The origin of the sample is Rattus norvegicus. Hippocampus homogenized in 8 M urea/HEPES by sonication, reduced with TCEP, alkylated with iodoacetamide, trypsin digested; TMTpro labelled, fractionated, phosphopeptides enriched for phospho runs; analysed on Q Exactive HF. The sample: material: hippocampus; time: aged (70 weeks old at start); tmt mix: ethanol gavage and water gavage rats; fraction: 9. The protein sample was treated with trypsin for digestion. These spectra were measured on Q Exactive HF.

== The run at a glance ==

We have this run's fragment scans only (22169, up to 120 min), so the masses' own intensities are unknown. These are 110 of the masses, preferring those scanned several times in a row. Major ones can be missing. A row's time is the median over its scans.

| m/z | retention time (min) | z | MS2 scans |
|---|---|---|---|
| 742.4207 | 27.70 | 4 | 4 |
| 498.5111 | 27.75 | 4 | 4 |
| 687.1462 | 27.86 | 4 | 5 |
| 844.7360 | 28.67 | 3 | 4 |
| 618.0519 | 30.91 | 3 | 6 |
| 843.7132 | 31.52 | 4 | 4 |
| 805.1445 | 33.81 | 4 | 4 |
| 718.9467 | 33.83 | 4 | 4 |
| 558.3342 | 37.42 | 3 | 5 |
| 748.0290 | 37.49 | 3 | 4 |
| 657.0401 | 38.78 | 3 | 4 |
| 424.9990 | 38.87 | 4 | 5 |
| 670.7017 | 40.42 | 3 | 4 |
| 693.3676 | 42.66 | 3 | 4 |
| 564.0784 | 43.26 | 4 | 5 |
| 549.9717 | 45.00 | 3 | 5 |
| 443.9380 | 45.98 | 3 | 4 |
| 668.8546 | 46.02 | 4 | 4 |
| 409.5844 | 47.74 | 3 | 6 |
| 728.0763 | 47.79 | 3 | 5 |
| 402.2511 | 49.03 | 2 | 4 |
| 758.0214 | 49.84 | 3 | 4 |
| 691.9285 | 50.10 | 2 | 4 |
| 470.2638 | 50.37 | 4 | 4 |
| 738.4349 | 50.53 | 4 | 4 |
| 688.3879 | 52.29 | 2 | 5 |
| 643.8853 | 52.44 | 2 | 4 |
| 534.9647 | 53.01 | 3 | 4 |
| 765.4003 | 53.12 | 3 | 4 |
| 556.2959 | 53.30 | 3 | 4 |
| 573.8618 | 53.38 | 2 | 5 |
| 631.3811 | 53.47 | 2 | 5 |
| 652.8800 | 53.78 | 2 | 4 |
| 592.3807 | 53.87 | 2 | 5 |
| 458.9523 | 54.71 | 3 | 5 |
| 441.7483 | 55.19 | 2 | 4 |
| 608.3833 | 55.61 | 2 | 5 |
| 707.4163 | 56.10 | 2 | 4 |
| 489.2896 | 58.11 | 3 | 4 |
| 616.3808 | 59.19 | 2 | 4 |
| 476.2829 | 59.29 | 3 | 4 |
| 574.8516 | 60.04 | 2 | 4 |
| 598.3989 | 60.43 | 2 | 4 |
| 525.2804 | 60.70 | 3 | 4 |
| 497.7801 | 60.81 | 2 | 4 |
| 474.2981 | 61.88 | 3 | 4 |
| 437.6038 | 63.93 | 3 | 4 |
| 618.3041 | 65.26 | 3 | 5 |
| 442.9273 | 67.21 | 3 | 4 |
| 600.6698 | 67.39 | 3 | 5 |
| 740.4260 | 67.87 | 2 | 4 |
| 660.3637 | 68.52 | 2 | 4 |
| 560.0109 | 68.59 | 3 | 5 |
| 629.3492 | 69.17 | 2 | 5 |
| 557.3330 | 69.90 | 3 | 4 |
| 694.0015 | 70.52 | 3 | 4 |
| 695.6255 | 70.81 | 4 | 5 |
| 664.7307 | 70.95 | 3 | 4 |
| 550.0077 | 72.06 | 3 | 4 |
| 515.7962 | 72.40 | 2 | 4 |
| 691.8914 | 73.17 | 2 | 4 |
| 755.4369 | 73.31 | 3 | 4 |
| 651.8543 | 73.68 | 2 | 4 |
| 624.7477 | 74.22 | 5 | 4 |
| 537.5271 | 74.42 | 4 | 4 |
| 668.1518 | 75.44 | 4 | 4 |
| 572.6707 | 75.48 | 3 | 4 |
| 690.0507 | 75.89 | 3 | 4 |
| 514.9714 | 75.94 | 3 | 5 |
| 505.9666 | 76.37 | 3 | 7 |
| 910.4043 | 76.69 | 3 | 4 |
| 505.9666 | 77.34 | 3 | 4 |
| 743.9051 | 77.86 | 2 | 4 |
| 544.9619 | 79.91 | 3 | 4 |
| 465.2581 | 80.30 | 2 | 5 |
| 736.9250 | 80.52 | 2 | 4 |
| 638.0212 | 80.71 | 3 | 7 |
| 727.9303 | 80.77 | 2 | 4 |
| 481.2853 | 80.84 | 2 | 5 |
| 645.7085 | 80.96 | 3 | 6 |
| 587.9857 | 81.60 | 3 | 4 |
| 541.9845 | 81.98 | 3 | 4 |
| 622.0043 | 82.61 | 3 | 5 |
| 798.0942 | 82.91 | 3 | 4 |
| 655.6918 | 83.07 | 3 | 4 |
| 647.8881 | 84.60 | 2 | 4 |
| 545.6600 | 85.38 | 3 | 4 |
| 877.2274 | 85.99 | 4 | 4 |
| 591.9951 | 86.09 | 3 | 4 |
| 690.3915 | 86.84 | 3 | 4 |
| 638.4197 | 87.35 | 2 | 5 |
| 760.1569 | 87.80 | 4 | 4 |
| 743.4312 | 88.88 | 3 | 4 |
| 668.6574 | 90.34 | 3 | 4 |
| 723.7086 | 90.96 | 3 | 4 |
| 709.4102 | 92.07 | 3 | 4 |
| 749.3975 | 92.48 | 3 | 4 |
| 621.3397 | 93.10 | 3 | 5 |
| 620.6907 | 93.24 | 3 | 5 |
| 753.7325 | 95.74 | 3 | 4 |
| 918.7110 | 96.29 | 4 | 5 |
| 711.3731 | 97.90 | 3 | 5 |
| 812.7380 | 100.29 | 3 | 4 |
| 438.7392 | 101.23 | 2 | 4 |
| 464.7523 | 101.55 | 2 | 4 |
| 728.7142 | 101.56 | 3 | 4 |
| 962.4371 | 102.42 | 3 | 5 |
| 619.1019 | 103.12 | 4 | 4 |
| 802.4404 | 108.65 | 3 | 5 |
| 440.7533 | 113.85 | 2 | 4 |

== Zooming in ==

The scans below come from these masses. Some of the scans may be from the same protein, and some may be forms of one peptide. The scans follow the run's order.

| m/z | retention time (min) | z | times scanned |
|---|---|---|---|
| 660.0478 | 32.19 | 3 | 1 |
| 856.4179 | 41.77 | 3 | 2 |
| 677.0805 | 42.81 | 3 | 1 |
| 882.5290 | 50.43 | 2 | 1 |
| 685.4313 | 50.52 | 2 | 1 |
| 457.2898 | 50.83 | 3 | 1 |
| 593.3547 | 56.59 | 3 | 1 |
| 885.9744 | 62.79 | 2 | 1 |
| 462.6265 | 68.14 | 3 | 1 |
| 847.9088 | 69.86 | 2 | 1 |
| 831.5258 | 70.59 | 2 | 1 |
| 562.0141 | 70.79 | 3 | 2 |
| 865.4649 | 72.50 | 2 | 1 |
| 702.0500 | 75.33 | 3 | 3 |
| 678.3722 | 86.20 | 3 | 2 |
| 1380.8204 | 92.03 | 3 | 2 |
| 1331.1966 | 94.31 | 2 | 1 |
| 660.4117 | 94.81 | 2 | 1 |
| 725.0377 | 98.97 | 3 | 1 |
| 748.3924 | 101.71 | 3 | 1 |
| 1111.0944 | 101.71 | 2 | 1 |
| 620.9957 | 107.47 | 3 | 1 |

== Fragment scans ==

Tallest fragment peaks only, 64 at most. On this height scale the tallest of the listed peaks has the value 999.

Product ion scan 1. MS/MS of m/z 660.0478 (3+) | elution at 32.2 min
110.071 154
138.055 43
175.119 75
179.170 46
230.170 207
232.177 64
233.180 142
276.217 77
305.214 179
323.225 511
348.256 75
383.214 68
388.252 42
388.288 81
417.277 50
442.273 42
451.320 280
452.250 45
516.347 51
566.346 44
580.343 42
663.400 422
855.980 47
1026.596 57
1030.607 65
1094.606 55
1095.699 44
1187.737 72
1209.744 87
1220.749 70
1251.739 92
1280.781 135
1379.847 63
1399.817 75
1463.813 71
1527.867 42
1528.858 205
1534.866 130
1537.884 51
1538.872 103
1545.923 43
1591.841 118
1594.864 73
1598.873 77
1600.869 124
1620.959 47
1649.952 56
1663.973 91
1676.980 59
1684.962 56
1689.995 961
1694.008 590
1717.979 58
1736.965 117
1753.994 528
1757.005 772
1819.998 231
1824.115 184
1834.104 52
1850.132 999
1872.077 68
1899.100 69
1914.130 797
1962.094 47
Sequence: (+304.21)-M(+15.99)M(+15.99)VANK(+304.21)PDK(+304.21) (high)
Protein: Sorting nexin-2 (Snx2, F7ENB2)
Annotated peaks:
ion	m/z
y1	451.320
y2	566.346
y3	663.400
y4	1095.699
y5	1209.744
y6	1280.781
y7	1379.847
b1	452.250
b6-64	1251.739
b8-64	1463.813
cleaved tag	305.214

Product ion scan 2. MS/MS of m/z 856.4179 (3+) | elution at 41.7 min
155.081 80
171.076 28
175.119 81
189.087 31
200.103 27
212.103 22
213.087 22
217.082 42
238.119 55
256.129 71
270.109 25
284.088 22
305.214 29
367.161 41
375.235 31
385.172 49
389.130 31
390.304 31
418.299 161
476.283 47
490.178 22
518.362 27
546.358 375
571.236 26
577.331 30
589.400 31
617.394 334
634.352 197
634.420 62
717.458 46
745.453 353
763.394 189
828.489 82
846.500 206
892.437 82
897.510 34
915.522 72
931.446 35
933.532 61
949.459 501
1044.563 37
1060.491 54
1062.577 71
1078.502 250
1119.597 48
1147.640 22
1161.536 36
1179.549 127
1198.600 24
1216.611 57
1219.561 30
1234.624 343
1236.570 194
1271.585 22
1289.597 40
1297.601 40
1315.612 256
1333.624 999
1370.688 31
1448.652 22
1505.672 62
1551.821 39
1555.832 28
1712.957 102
Sequence: (+304.21)-LQAQTSEGDPGTEGEEGTTTVR (very high)
Protein: RNA methyltransferase (Mepce, G3V656)
Annotated peaks:
ion	m/z
y1	175.119
y3	375.235
y4	476.283
y5	577.331
y6	634.352
y7	763.394
y8	892.437
y9	949.459
y10	1078.502
y11	1179.549
y12	1236.570
y13	1333.624
y14	1448.652
y15	1505.672
b1	418.299
b2	546.358
b3	617.394
b4	745.453
b5	846.500
b6	933.532
b7	1062.577
b8	1119.597
b9	1234.624
y9-18	931.446
y10-18	1060.491
y11-18	1161.536
y13-18	1315.612
b5-18	828.489
b6-18	915.522
b7-18	1044.563
b9-18	1216.611
b11-18	1370.688
a1	390.304
a2	518.362
a3	589.400
a4	717.458
PG internal	155.081
TS-18 internal	171.076
TS internal	189.087
QA internal	200.103
DP internal	213.087
SE internal	217.082
PGT-18 internal	238.119
PGT internal	256.129
GDP internal	270.109
PGTE internal	385.172
SEGD internal	389.130
PGTEGE internal	571.236
cleaved tag	305.214

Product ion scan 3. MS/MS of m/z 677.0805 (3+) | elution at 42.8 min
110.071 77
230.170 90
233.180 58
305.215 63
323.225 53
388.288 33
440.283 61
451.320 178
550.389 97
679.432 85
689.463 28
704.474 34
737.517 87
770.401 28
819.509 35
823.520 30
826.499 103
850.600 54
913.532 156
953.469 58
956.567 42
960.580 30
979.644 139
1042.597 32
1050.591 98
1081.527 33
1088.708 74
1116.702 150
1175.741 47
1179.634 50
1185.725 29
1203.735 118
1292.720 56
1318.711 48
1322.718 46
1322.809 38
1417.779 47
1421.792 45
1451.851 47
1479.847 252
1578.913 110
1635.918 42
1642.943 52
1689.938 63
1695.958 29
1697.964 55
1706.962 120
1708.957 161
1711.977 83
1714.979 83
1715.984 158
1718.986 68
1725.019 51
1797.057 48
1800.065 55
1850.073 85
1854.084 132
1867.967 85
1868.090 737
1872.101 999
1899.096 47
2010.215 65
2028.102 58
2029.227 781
Sequence: (+304.21)-K(+304.21)IEHSFEVK(+304.21) (very high)
Protein: Alpha-1-macroglobulin (A1m, Q63041)
Annotated peaks:
ion	m/z
y1	451.320
y2	550.389
y3	679.432
y4	826.499
y5	913.532
y6	1050.591
y7	1179.634
y8	1292.720
b1	737.517
b2	850.600
b3	979.644
b4	1116.702
b5	1203.735
b7	1479.847
b8	1578.913
b5-18	1185.725
a4	1088.708
a5	1175.741
a7	1451.851
precursor	2029.227
immonium H	110.071
cleaved tag	305.215

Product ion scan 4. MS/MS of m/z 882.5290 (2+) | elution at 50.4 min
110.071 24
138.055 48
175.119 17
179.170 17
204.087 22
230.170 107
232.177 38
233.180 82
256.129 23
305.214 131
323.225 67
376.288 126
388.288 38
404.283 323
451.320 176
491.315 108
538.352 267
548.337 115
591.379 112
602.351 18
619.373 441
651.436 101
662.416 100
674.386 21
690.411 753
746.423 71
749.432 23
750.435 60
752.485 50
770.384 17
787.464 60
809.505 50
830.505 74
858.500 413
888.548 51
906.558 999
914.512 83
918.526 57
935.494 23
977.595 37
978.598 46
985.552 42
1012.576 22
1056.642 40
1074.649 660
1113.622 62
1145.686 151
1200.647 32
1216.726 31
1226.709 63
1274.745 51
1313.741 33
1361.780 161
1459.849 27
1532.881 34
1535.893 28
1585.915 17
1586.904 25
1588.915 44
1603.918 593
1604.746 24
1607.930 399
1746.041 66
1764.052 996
Sequence: (+304.21)-VSGAAPAPGTISK(+304.21) (very high)
Protein: RCG36756 (rCG_36756, A6JRY4)
Annotated peaks:
ion	m/z
y1	451.320
y2	538.352
y3	651.436
y4	752.485
y5	809.505
y6	906.558
y7	977.595
y8	1074.649
y9	1145.686
y10	1216.726
b1	404.283
b2	491.315
b3	548.337
b4	619.373
b5	690.411
b6	787.464
b7	858.500
b9	1012.576
b10	1113.622
b11	1226.709
b12	1313.741
y6-18	888.548
y8-18	1056.642
a1	376.288
a4	591.379
a5	662.416
a7	830.505
precursor	1764.052
PGT internal	256.129
cleaved tag	305.214

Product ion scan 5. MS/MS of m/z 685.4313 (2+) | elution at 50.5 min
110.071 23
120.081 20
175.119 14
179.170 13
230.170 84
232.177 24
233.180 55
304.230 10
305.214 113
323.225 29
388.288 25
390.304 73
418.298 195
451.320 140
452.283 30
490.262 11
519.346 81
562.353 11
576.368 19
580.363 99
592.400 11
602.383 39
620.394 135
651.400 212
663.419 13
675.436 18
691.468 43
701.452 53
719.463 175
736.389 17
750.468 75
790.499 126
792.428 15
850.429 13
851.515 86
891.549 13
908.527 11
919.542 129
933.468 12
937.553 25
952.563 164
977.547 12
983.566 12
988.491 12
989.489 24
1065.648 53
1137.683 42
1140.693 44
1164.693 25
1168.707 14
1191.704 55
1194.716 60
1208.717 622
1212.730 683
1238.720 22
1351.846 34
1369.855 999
Sequence: (+304.21)-LTTVAEK(+304.21) (very high)
Protein: CAP-Gly domain-containing linker protein 2 (Clip2, O55156)
Annotated peaks:
ion	m/z
y1	451.320
y2	580.363
y3	651.400
y4	750.468
y5	851.515
y6	952.563
b1	418.298
b2	519.346
b3	620.394
b4	719.463
b5	790.499
b6	919.542
y2-18	562.353
b3-18	602.383
b4-18	701.452
a1	390.304
a3	592.400
a4	691.468
a6	891.549
precursor	1369.855
cleaved tag	305.214

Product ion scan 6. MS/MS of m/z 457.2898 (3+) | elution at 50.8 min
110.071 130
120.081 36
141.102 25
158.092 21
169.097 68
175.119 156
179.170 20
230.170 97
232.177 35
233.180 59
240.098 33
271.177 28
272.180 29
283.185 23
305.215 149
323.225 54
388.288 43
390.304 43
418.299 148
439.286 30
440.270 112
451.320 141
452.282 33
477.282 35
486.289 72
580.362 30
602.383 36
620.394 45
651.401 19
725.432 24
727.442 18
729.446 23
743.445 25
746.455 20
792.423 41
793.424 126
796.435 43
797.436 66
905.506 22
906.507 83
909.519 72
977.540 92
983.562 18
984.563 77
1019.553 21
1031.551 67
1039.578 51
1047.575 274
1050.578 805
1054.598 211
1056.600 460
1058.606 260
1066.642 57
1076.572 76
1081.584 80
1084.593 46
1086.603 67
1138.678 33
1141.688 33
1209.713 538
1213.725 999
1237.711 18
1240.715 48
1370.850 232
The same neutral mass as scan 5, in a different charge state and at about the same time. The peaks in common include that scan's b1, b3, y1, y2 and y3.
Sequence: (+304.21)-LTTVAEK(+304.21) (high)
Protein: CAP-Gly domain-containing linker protein 2 (Clip2, O55156)
Annotated peaks:
ion	m/z
y1	451.320
y2	580.362
y3	651.401
b1	418.299
b3	620.394
b3-18	602.383
a1	390.304
cleaved tag	305.215

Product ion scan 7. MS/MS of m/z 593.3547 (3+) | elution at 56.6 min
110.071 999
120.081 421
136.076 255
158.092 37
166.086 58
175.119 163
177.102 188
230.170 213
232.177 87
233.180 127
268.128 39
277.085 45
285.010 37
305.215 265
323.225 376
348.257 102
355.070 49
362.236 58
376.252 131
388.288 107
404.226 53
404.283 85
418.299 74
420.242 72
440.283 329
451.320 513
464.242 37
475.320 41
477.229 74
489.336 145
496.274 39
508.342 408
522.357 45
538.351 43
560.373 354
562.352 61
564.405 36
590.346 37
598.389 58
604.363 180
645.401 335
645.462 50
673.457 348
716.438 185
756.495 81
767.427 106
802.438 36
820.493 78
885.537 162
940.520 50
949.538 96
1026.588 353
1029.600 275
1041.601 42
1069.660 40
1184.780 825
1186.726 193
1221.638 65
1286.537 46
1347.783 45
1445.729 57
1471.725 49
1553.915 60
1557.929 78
Sequence: (+304.21)-AIAIM(+15.99)EIAHGK(+304.21) (very high)
Protein: N-lysine methyltransferase SMYD2 (Smyd2, Q7M6Z3)
Annotated peaks:
ion	m/z
y1	451.320
y2	508.342
y3	645.401
y4	716.438
b1	376.252
b2	489.336
b3	560.373
b4	673.457
b5	820.493
b6	949.538
y7-64	1041.601
b5-64	756.495
b6-64	885.537
b8-64	1069.660
a1	348.257
a4	645.462
immonium H	110.071
cleaved tag	305.215

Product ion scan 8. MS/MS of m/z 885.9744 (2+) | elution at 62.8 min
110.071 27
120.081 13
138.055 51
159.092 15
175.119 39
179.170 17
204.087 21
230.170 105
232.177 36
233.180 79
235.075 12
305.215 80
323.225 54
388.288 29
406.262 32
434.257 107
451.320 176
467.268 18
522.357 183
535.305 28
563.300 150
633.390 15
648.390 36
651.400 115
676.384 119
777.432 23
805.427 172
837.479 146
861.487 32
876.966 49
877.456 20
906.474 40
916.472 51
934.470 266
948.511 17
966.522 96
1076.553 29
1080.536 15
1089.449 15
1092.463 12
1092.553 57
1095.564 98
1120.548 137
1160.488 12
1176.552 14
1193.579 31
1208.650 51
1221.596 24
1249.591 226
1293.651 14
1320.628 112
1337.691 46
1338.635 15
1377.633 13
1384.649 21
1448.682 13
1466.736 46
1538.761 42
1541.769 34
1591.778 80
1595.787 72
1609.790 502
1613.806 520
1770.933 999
Sequence: (+304.21)-EEIEEWEAK(+304.21) (very high)
Protein: Sorting nexin-2 (Snx2, F7ENB2)
Annotated peaks:
ion	m/z
y1	451.320
y2	522.357
y3	651.400
y4	837.479
y5	966.522
y6	1095.564
y7	1208.650
y8	1337.691
b1	434.257
b2	563.300
b3	676.384
b4	805.427
b5	934.470
b6	1120.548
b7	1249.591
b8	1320.628
y3-18	633.390
y5-18	948.511
a1	406.262
a2	535.305
a3	648.390
a4	777.432
a5	906.474
a6	1092.553
a7	1221.596
precursor-18(2+)	876.966
precursor-17(2+)	877.456
precursor	1770.933
immonium W	159.092
cleaved tag	305.215

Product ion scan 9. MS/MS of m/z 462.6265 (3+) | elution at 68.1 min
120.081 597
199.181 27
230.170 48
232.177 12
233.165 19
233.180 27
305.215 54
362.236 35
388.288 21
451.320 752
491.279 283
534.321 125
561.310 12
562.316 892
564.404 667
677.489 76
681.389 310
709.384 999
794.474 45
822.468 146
Sequence: (+304.21)-GEAFILK(+304.21) (very high)
Protein: Alpha-1-macroglobulin (A1m, Q63041)
Annotated peaks:
ion	m/z
y1	451.320
y2	564.404
y3	677.489
b1	362.236
b2	491.279
b3	562.316
b4	709.384
b5	822.468
a3	534.321
a4	681.389
a5	794.474
immonium F	120.081
cleaved tag	305.215

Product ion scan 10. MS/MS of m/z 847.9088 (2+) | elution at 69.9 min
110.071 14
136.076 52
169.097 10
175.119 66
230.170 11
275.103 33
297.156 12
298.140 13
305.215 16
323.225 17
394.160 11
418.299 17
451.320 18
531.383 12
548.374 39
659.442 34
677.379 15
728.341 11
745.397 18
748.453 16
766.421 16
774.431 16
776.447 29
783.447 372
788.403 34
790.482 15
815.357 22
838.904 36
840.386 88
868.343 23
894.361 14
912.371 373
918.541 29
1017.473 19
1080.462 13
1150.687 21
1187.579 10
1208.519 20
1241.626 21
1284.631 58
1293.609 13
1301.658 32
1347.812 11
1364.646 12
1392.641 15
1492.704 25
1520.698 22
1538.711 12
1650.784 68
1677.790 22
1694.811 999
Sequence: no confident match

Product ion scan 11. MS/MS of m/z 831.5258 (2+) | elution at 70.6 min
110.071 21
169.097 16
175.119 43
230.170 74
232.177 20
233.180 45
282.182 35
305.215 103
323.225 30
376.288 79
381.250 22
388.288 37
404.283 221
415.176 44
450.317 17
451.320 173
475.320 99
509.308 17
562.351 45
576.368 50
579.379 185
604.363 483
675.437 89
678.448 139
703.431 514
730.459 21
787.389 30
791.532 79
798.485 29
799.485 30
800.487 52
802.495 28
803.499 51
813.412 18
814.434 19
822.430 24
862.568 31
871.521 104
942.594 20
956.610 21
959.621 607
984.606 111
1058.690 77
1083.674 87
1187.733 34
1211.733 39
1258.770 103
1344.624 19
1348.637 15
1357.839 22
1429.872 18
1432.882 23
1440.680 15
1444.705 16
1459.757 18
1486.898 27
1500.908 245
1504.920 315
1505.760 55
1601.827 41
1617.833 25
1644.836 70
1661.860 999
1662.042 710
Sequence: (+304.21)-VAEVPALVQK(+304.21) (very high)
Protein: Alpha-1-macroglobulin (A1m, Q63041)
Annotated peaks:
ion	m/z
y1	451.320
y2	579.379
y3	678.448
y4	791.532
y5	862.568
y6	959.621
y7	1058.690
y8	1187.733
y9	1258.770
b1	404.283
b2	475.320
b3	604.363
b4	703.431
b5	800.487
b6	871.521
b7	984.606
b8	1083.674
b9	1211.733
y2-17	562.351
y6-17	942.594
a1	376.288
a3	576.368
a4	675.437
a7	956.610
precursor	1662.042
PA internal	169.097
PAL internal	282.182
VPAL internal	381.250
PALVQ internal	509.308
cleaved tag	305.215

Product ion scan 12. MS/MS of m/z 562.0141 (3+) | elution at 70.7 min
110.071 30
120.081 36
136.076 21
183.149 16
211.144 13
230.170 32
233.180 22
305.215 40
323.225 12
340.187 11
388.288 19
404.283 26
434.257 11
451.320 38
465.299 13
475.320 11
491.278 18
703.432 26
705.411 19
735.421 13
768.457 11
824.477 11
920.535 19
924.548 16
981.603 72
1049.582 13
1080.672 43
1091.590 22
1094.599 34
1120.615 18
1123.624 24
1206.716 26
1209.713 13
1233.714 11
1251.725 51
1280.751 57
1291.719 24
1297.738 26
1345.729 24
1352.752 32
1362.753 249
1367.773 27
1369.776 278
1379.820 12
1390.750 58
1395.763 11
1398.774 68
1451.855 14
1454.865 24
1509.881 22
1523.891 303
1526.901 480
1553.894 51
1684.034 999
Sequence: not identified

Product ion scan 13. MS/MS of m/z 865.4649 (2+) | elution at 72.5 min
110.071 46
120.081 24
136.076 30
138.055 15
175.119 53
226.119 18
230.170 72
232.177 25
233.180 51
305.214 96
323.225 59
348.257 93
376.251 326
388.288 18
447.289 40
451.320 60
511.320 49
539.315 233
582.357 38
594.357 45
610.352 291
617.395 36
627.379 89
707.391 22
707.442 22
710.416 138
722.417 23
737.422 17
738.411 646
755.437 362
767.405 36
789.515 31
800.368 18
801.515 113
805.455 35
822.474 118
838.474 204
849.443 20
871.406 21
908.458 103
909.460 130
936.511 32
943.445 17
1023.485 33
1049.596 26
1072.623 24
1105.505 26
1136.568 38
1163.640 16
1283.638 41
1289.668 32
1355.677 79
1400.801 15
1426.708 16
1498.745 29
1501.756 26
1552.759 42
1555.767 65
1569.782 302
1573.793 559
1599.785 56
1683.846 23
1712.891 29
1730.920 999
Sequence: (+304.21)-AAFIDNLNQYTR (very high)
Protein: Kynurenine--oxoglutarate transaminase 3 (Kyat3, Q58FK9)
Annotated peaks:
ion	m/z
y1	175.119
y7	908.458
y8	1023.485
y9	1136.568
y10	1283.638
b1	376.251
b2	447.289
b3	594.357
b4	707.442
b5	822.474
b6	936.511
b7	1049.596
b8	1163.640
a1	348.257
immonium F	120.081
immonium Y	136.076
cleaved tag	305.214

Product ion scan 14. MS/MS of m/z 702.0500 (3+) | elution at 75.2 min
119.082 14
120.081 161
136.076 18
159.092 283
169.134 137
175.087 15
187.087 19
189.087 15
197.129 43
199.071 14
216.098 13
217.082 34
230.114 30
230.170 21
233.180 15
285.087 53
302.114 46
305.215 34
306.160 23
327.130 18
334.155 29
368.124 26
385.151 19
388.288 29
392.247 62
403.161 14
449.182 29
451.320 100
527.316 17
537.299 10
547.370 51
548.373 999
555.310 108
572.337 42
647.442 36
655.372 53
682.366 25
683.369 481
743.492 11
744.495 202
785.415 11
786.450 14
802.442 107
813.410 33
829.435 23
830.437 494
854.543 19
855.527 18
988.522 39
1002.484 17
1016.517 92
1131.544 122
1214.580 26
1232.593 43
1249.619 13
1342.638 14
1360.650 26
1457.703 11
Sequence: (+304.21)-SYQFWDTQPVPK(+304.21) (very high)
Protein: Glycylpeptide N-tetradecanoyltransferase 1 (Nmt1, Q8K1Q0)
Annotated peaks:
ion	m/z
y1	451.320
y2	548.373
y3	647.442
y4	744.495
b1	392.247
b2	555.310
b3	683.369
b4	830.437
b5	1016.517
b6	1131.544
b7	1232.593
b8	1360.650
b9	1457.703
y5-17	855.527
b2-18	537.299
b4-17	813.410
b7-18	1214.580
b8-18	1342.638
a2	527.316
a3	655.372
a4	802.442
a5	988.522
PV-28 internal	169.134
DT-28 internal	189.087
PV internal	197.129
DT-18 internal	199.071
DT internal	217.082
TQ internal	230.114
WD internal	302.114
FW-28 internal	306.160
FW internal	334.155
WDT-18 internal	385.151
WDT internal	403.161
FWD internal	449.182
immonium F	120.081
immonium Y	136.076
immonium W	159.092
cleaved tag	305.215

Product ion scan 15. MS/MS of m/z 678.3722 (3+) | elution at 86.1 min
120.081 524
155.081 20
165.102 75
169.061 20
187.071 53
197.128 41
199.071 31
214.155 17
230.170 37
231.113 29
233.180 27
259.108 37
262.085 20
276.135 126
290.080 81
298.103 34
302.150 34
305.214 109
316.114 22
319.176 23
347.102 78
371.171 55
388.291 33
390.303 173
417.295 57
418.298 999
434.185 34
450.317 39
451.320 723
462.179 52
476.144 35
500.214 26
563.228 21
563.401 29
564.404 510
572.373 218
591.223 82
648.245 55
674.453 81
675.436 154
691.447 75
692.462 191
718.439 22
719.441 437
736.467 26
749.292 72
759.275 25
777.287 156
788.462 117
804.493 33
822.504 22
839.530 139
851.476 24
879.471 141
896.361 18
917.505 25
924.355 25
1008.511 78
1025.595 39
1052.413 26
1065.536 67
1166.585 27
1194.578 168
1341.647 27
Sequence: (+304.21)-IPGFC(+57.02)EGEFQIK(+304.21) (very high)
Protein: Serine incorporator 3 (Serinc3, Q5U2V2)
Annotated peaks:
ion	m/z
y1	451.320
y2	564.404
y3	692.462
y4	839.530
y6	1025.595
b1	418.298
b3	572.373
b4	719.441
b5	879.471
b6	1008.511
b7	1065.536
b8	1194.578
b9	1341.647
y3-18	674.453
y3-17	675.436
y4-17	822.504
a1	390.303
a4	691.447
a5	851.476
a8	1166.585
PG internal	155.081
EG-18 internal	169.061
EG internal	187.071
C(+57.02)E-28 internal	262.085
FQ internal	276.135
C(+57.02)E internal	290.080
EGE-18 internal	298.103
PGF internal	302.150
EGE internal	316.114
C(+57.02)EG internal	347.102
PGFC(+57.02) internal	462.179
C(+57.02)EGE internal	476.144
PGFC(+57.02)E internal	591.223
PGFC(+57.02)EG internal	648.245
immonium F	120.081
cleaved tag	305.214

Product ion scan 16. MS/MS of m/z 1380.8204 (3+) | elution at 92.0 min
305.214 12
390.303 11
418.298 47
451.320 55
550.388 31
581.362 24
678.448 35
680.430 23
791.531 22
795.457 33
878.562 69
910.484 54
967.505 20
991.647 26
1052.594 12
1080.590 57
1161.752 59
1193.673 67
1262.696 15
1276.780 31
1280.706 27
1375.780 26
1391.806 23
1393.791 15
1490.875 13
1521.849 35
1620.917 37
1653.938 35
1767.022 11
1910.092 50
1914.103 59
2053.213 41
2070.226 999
Sequence: LSLTPQQAQILGLTLDLQQAK(+304.21)ALGITLTPEQTK(+304.21) (low) or (+304.21)-LSPGLYLGYLK(+304.21)LC(+57.02)SSVDQIK(+304.21)VLVTQK(+304.21) as its M+1 isotope (very low)
Protein: Family with sequence similarity 186 member A (Fam186a, A0ABK0LMC5), if the peptide is right
Annotated peaks for the leading candidate:
ion	m/z
y1	451.320
y3	680.430
y10	1391.806
y30(2+)	1914.103
b9	967.505
b10	1080.590
b11	1193.673
cleaved tag	305.214

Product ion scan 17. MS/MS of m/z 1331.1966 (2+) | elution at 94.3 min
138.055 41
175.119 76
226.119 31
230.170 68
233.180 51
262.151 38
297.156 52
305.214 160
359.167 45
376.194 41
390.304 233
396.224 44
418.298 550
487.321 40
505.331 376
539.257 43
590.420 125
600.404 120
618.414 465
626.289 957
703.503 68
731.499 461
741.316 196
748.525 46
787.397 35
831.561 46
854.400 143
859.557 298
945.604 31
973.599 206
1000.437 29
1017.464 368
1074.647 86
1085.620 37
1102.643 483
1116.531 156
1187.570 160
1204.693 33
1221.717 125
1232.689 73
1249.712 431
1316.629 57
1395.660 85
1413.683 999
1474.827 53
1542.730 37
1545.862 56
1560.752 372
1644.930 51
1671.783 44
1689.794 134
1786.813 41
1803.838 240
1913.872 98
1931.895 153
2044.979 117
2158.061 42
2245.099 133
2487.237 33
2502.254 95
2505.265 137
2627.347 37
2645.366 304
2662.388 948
Sequence: (+304.21)-ISLLQNEFPQAVYIDSYNSR (very high)
Protein: NADH dehydrogenase [ubiquinone] 1 alpha subcomplex assembly factor 3 (Ndufaf3, O08776)
Annotated peaks:
ion	m/z
y1	175.119
y2	262.151
y3	376.194
y4	539.257
y5	626.289
y6	741.316
y7	854.400
y8	1017.464
y9	1116.531
y10	1187.570
b1	418.298
b2	505.331
b3	618.414
b4	731.499
b5	859.557
b6	973.599
b7	1102.643
b8	1249.712
b10	1474.827
b11	1545.862
b12	1644.930
y3-17	359.167
y8-17	1000.437
y12-17	1395.660
y13-17	1542.730
y16-17	1913.872
b2-18	487.321
b3-18	600.404
b7-17	1085.620
b8-17	1232.689
a1	390.304
a3	590.420
a4	703.503
a5	831.561
a6	945.604
a7	1074.647
a8	1221.717
PQ internal	226.119
PQA internal	297.156
PQAV internal	396.224
cleaved tag	305.214

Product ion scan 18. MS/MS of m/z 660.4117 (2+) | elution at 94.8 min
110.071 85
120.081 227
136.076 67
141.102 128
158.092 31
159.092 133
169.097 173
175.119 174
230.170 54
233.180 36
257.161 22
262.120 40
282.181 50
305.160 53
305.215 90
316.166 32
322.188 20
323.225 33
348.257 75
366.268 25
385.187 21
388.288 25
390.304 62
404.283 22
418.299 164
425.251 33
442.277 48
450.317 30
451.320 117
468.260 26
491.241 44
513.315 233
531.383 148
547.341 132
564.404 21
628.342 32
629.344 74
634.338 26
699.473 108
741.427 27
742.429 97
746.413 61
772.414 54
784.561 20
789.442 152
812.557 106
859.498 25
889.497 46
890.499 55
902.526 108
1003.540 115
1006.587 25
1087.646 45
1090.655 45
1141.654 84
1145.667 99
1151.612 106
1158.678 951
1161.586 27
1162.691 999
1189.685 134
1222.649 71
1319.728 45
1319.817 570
Sequence: (+304.21)-IIPAIWFR (very high)
Protein: Endoplasmic reticulum-Golgi intermediate compartment protein (Ergic1, A0ABK0LBR7)
Annotated peaks:
ion	m/z
y1	175.119
y2	322.188
y6	789.442
y7	902.526
b1	418.299
b2	531.383
b4	699.473
b5	812.557
y1-17	158.092
y2-17	305.160
y3-17	491.241
y6-17	772.414
a1	390.304
a5	784.561
precursor	1319.817
IPA internal	282.181
PAIW internal	468.260
immonium F	120.081
immonium W	159.092
cleaved tag	305.215

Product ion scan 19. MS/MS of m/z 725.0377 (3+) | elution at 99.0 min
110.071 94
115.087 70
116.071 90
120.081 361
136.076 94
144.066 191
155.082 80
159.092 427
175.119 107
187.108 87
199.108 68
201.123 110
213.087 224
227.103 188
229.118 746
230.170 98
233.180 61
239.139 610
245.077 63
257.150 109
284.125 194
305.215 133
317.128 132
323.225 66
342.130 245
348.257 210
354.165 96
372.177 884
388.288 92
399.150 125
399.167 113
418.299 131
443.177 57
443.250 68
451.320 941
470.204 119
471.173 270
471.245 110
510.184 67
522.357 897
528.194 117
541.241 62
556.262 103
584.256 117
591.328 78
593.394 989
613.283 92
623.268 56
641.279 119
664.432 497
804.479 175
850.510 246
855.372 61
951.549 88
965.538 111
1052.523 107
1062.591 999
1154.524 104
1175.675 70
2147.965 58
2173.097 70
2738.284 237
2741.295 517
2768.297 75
Sequence: (+42.01)-TLDVGPEDELPDWAAAK(+304.21) (very high)
Protein: Phosphorylase b kinase gamma catalytic chain, liver/testis isoform (Phkg2, P31325)
Annotated peaks:
ion	m/z
y1	451.320
y2	522.357
y3	593.394
y4	664.432
y5	850.510
y6	965.538
y7	1062.591
y8	1175.675
b1	144.066
b2	257.150
b3	372.177
b4	471.245
b2-18	239.139
b3-18	354.165
a1	116.071
a4	443.250
precursor	2173.097
GP internal	155.082
PE-28 internal	199.108
LD-28 internal	201.123
PD internal	213.087
PE internal	227.103
LD internal	229.118
ED internal	245.077
GPE internal	284.125
PED internal	342.130
GPED internal	399.150
PDW internal	399.167
PDWA internal	470.204
PEDE internal	471.173
PDWAA internal	541.241
PEDEL internal	584.256
immonium W	159.092
cleaved tag	305.215

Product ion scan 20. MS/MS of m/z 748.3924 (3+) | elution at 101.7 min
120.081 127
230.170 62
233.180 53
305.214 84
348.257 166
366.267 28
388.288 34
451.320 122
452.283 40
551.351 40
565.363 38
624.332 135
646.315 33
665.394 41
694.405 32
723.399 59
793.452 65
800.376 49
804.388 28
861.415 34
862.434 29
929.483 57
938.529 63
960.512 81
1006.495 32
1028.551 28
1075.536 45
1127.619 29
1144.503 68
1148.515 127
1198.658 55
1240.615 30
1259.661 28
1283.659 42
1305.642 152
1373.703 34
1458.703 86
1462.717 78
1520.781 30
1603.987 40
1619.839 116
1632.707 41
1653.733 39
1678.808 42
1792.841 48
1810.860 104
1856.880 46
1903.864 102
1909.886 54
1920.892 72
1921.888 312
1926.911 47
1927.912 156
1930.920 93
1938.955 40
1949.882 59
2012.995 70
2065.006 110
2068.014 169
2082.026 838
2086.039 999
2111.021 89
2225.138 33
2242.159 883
Sequence: (+304.21)-GFDVFNALDLMENK(+304.21) with a sodium ion in place of a proton (+21.982 Da); the site is not settled (high)
Protein: Glycylpeptide N-tetradecanoyltransferase 1 (Nmt1, Q8K1Q0)
Annotated peaks:
ion	m/z
y1	451.320
y2	565.363
y3	694.405
y5	938.529
y6	1075.536
y8	1259.661
y9	1373.703
y10	1520.781
y11	1619.839
b3	624.332
b4	723.399
b9	1305.642
b12	1678.808
b13	1792.841
immonium F	120.081
cleaved tag	305.214

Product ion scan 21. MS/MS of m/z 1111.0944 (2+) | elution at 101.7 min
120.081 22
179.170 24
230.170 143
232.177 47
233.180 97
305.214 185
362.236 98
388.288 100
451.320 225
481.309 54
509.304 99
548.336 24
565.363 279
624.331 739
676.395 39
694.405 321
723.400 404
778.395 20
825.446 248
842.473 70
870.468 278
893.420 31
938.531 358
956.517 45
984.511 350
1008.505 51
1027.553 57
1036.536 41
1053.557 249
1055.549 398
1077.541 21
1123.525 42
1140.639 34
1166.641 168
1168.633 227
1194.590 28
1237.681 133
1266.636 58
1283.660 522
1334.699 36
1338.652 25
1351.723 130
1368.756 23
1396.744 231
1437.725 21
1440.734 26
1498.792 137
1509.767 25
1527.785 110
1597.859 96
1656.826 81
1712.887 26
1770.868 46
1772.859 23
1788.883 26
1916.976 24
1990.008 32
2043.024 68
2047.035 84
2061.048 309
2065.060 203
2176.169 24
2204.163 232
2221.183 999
Against scan 20, this peptide measures about 21.98 Da lighter. Shared peaks include scan 20's b3, b4, y1, y2, y3 and y5. Shifted by that mass: that scan's b9 to 1283.660, b12 to 1656.826, b13 to 1770.868, y6 to 1053.557, y8 to 1237.681.
Sequence: (+304.21)-GFDVFNALDLMENK(+304.21) (very high)
Protein: Glycylpeptide N-tetradecanoyltransferase 1 (Nmt1, Q8K1Q0)
Annotated peaks:
ion	m/z
y1	451.320
y2	565.363
y3	694.405
y4	825.446
y5	938.531
y6	1053.557
y7	1166.641
y8	1237.681
y9	1351.723
y10	1498.792
y11	1597.859
y12	1712.887
b1	362.236
b2	509.304
b3	624.331
b4	723.400
b5	870.468
b6	984.511
b7	1055.549
b8	1168.633
b9	1283.660
b10	1396.744
b11	1527.785
b12	1656.826
b13	1770.868
y2-17	548.336
y3-18	676.395
y6-17	1036.536
y9-17	1334.699
b9-17	1266.636
b11-18	1509.767
a2	481.309
a5	842.473
a6	956.517
a7	1027.553
a8	1140.639
a10	1368.756
precursor	2221.183
immonium F	120.081
cleaved tag	305.214

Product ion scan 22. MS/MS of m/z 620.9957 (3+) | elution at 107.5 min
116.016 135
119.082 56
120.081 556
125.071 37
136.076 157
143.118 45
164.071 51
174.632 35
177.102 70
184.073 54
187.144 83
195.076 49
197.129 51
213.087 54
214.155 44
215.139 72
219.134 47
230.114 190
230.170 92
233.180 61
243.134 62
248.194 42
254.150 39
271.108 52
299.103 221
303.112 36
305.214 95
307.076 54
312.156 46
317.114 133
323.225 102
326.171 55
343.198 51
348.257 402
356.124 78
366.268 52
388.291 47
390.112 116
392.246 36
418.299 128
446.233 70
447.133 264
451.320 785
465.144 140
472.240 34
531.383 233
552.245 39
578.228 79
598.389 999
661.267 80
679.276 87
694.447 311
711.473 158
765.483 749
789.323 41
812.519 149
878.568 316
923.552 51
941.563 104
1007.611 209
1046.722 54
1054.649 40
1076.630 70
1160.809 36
Sequence: (+304.21)-LLYAIEC(+57.02)AAGFELS (very high)
Protein: Ubiquitin-protein ligase E3C (Ube3c, D3ZHB7)
Annotated peaks:
ion	m/z
y2	219.134
b1	418.299
b2	531.383
b3	694.447
b4	765.483
b5	878.568
b6	1007.611
C(+57.02)AA internal	303.112
immonium F	120.081
immonium Y	136.076
cleaved tag	305.214

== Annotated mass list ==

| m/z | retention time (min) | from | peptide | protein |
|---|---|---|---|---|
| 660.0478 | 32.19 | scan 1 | (+304.21)-M(+15.99)M(+15.99)VANK(+304.21)PDK(+304.21) | Snx2 |
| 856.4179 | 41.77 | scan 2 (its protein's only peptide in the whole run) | (+304.21)-LQAQTSEGDPGTEGEEGTTTVR | Mepce (rests on one peptide) |
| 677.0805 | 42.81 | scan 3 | (+304.21)-K(+304.21)IEHSFEVK(+304.21) | A1m |
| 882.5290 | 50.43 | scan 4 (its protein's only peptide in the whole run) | (+304.21)-VSGAAPAPGTISK(+304.21) | RCG36756 (A6JRY4) (rests on one peptide) |
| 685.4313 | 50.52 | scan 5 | (+304.21)-LTTVAEK(+304.21) | Clip2 |
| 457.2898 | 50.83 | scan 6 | (+304.21)-LTTVAEK(+304.21) | Clip2 |
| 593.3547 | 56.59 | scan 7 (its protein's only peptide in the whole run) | (+304.21)-AIAIM(+15.99)EIAHGK(+304.21) | Smyd2 (rests on one peptide) |
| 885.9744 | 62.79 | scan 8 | (+304.21)-EEIEEWEAK(+304.21) | Snx2 |
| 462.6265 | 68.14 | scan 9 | (+304.21)-GEAFILK(+304.21) | A1m |
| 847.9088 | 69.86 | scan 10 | unassigned | - |
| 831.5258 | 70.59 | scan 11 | (+304.21)-VAEVPALVQK(+304.21) | A1m |
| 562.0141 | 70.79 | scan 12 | unassigned | - |
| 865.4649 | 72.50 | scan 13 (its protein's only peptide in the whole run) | (+304.21)-AAFIDNLNQYTR | Kyat3 (rests on one peptide) |
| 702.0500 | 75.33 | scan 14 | (+304.21)-SYQFWDTQPVPK(+304.21) | Nmt1 |
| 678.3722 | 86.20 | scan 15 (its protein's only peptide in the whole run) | (+304.21)-IPGFC(+57.02)EGEFQIK(+304.21) | Serinc3 (rests on one peptide) |
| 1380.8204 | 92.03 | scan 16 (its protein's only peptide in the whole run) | LSLTPQQAQILGLTLDLQQAK(+304.21)ALGITLTPEQTK(+304.21) (uncertain) | Fam186a, if the peptide is right (rests on one peptide) |
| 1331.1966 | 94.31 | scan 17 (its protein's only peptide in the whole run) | (+304.21)-ISLLQNEFPQAVYIDSYNSR | Ndufaf3 (rests on one peptide) |
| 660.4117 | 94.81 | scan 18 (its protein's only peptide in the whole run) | (+304.21)-IIPAIWFR | Ergic1 (rests on one peptide) |
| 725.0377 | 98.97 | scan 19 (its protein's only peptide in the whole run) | (+42.01)-TLDVGPEDELPDWAAAK(+304.21) | Phkg2 (rests on one peptide) |
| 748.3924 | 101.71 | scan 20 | (+304.21)-GFDVFNALDLMENK(+304.21) with a sodium ion in place of a proton (+21.982 Da) (unlocalised) | Nmt1 |
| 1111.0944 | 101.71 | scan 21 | (+304.21)-GFDVFNALDLMENK(+304.21) | Nmt1 |
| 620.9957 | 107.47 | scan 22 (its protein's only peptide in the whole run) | (+304.21)-LLYAIEC(+57.02)AAGFELS | Ube3c (rests on one peptide) |

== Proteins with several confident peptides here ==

- Scans 1 and 8: 2 peptides of Sorting nexin-2 (Snx2, F7ENB2). These scans cover residues 434-442 and 452-460 of its 523 residues.
- Scans 3, 9 and 11: 3 peptides of Alpha-1-macroglobulin (A1m, Q63041). These scans cover residues 212-220, 819-825 and 901-910 of its 1500 residues.
- Scans 14, 20 and 21: 2 peptides of Glycylpeptide N-tetradecanoyltransferase 1 (Nmt1, Q8K1Q0). These scans cover residues 116-127 and 446-459 of its 496 residues.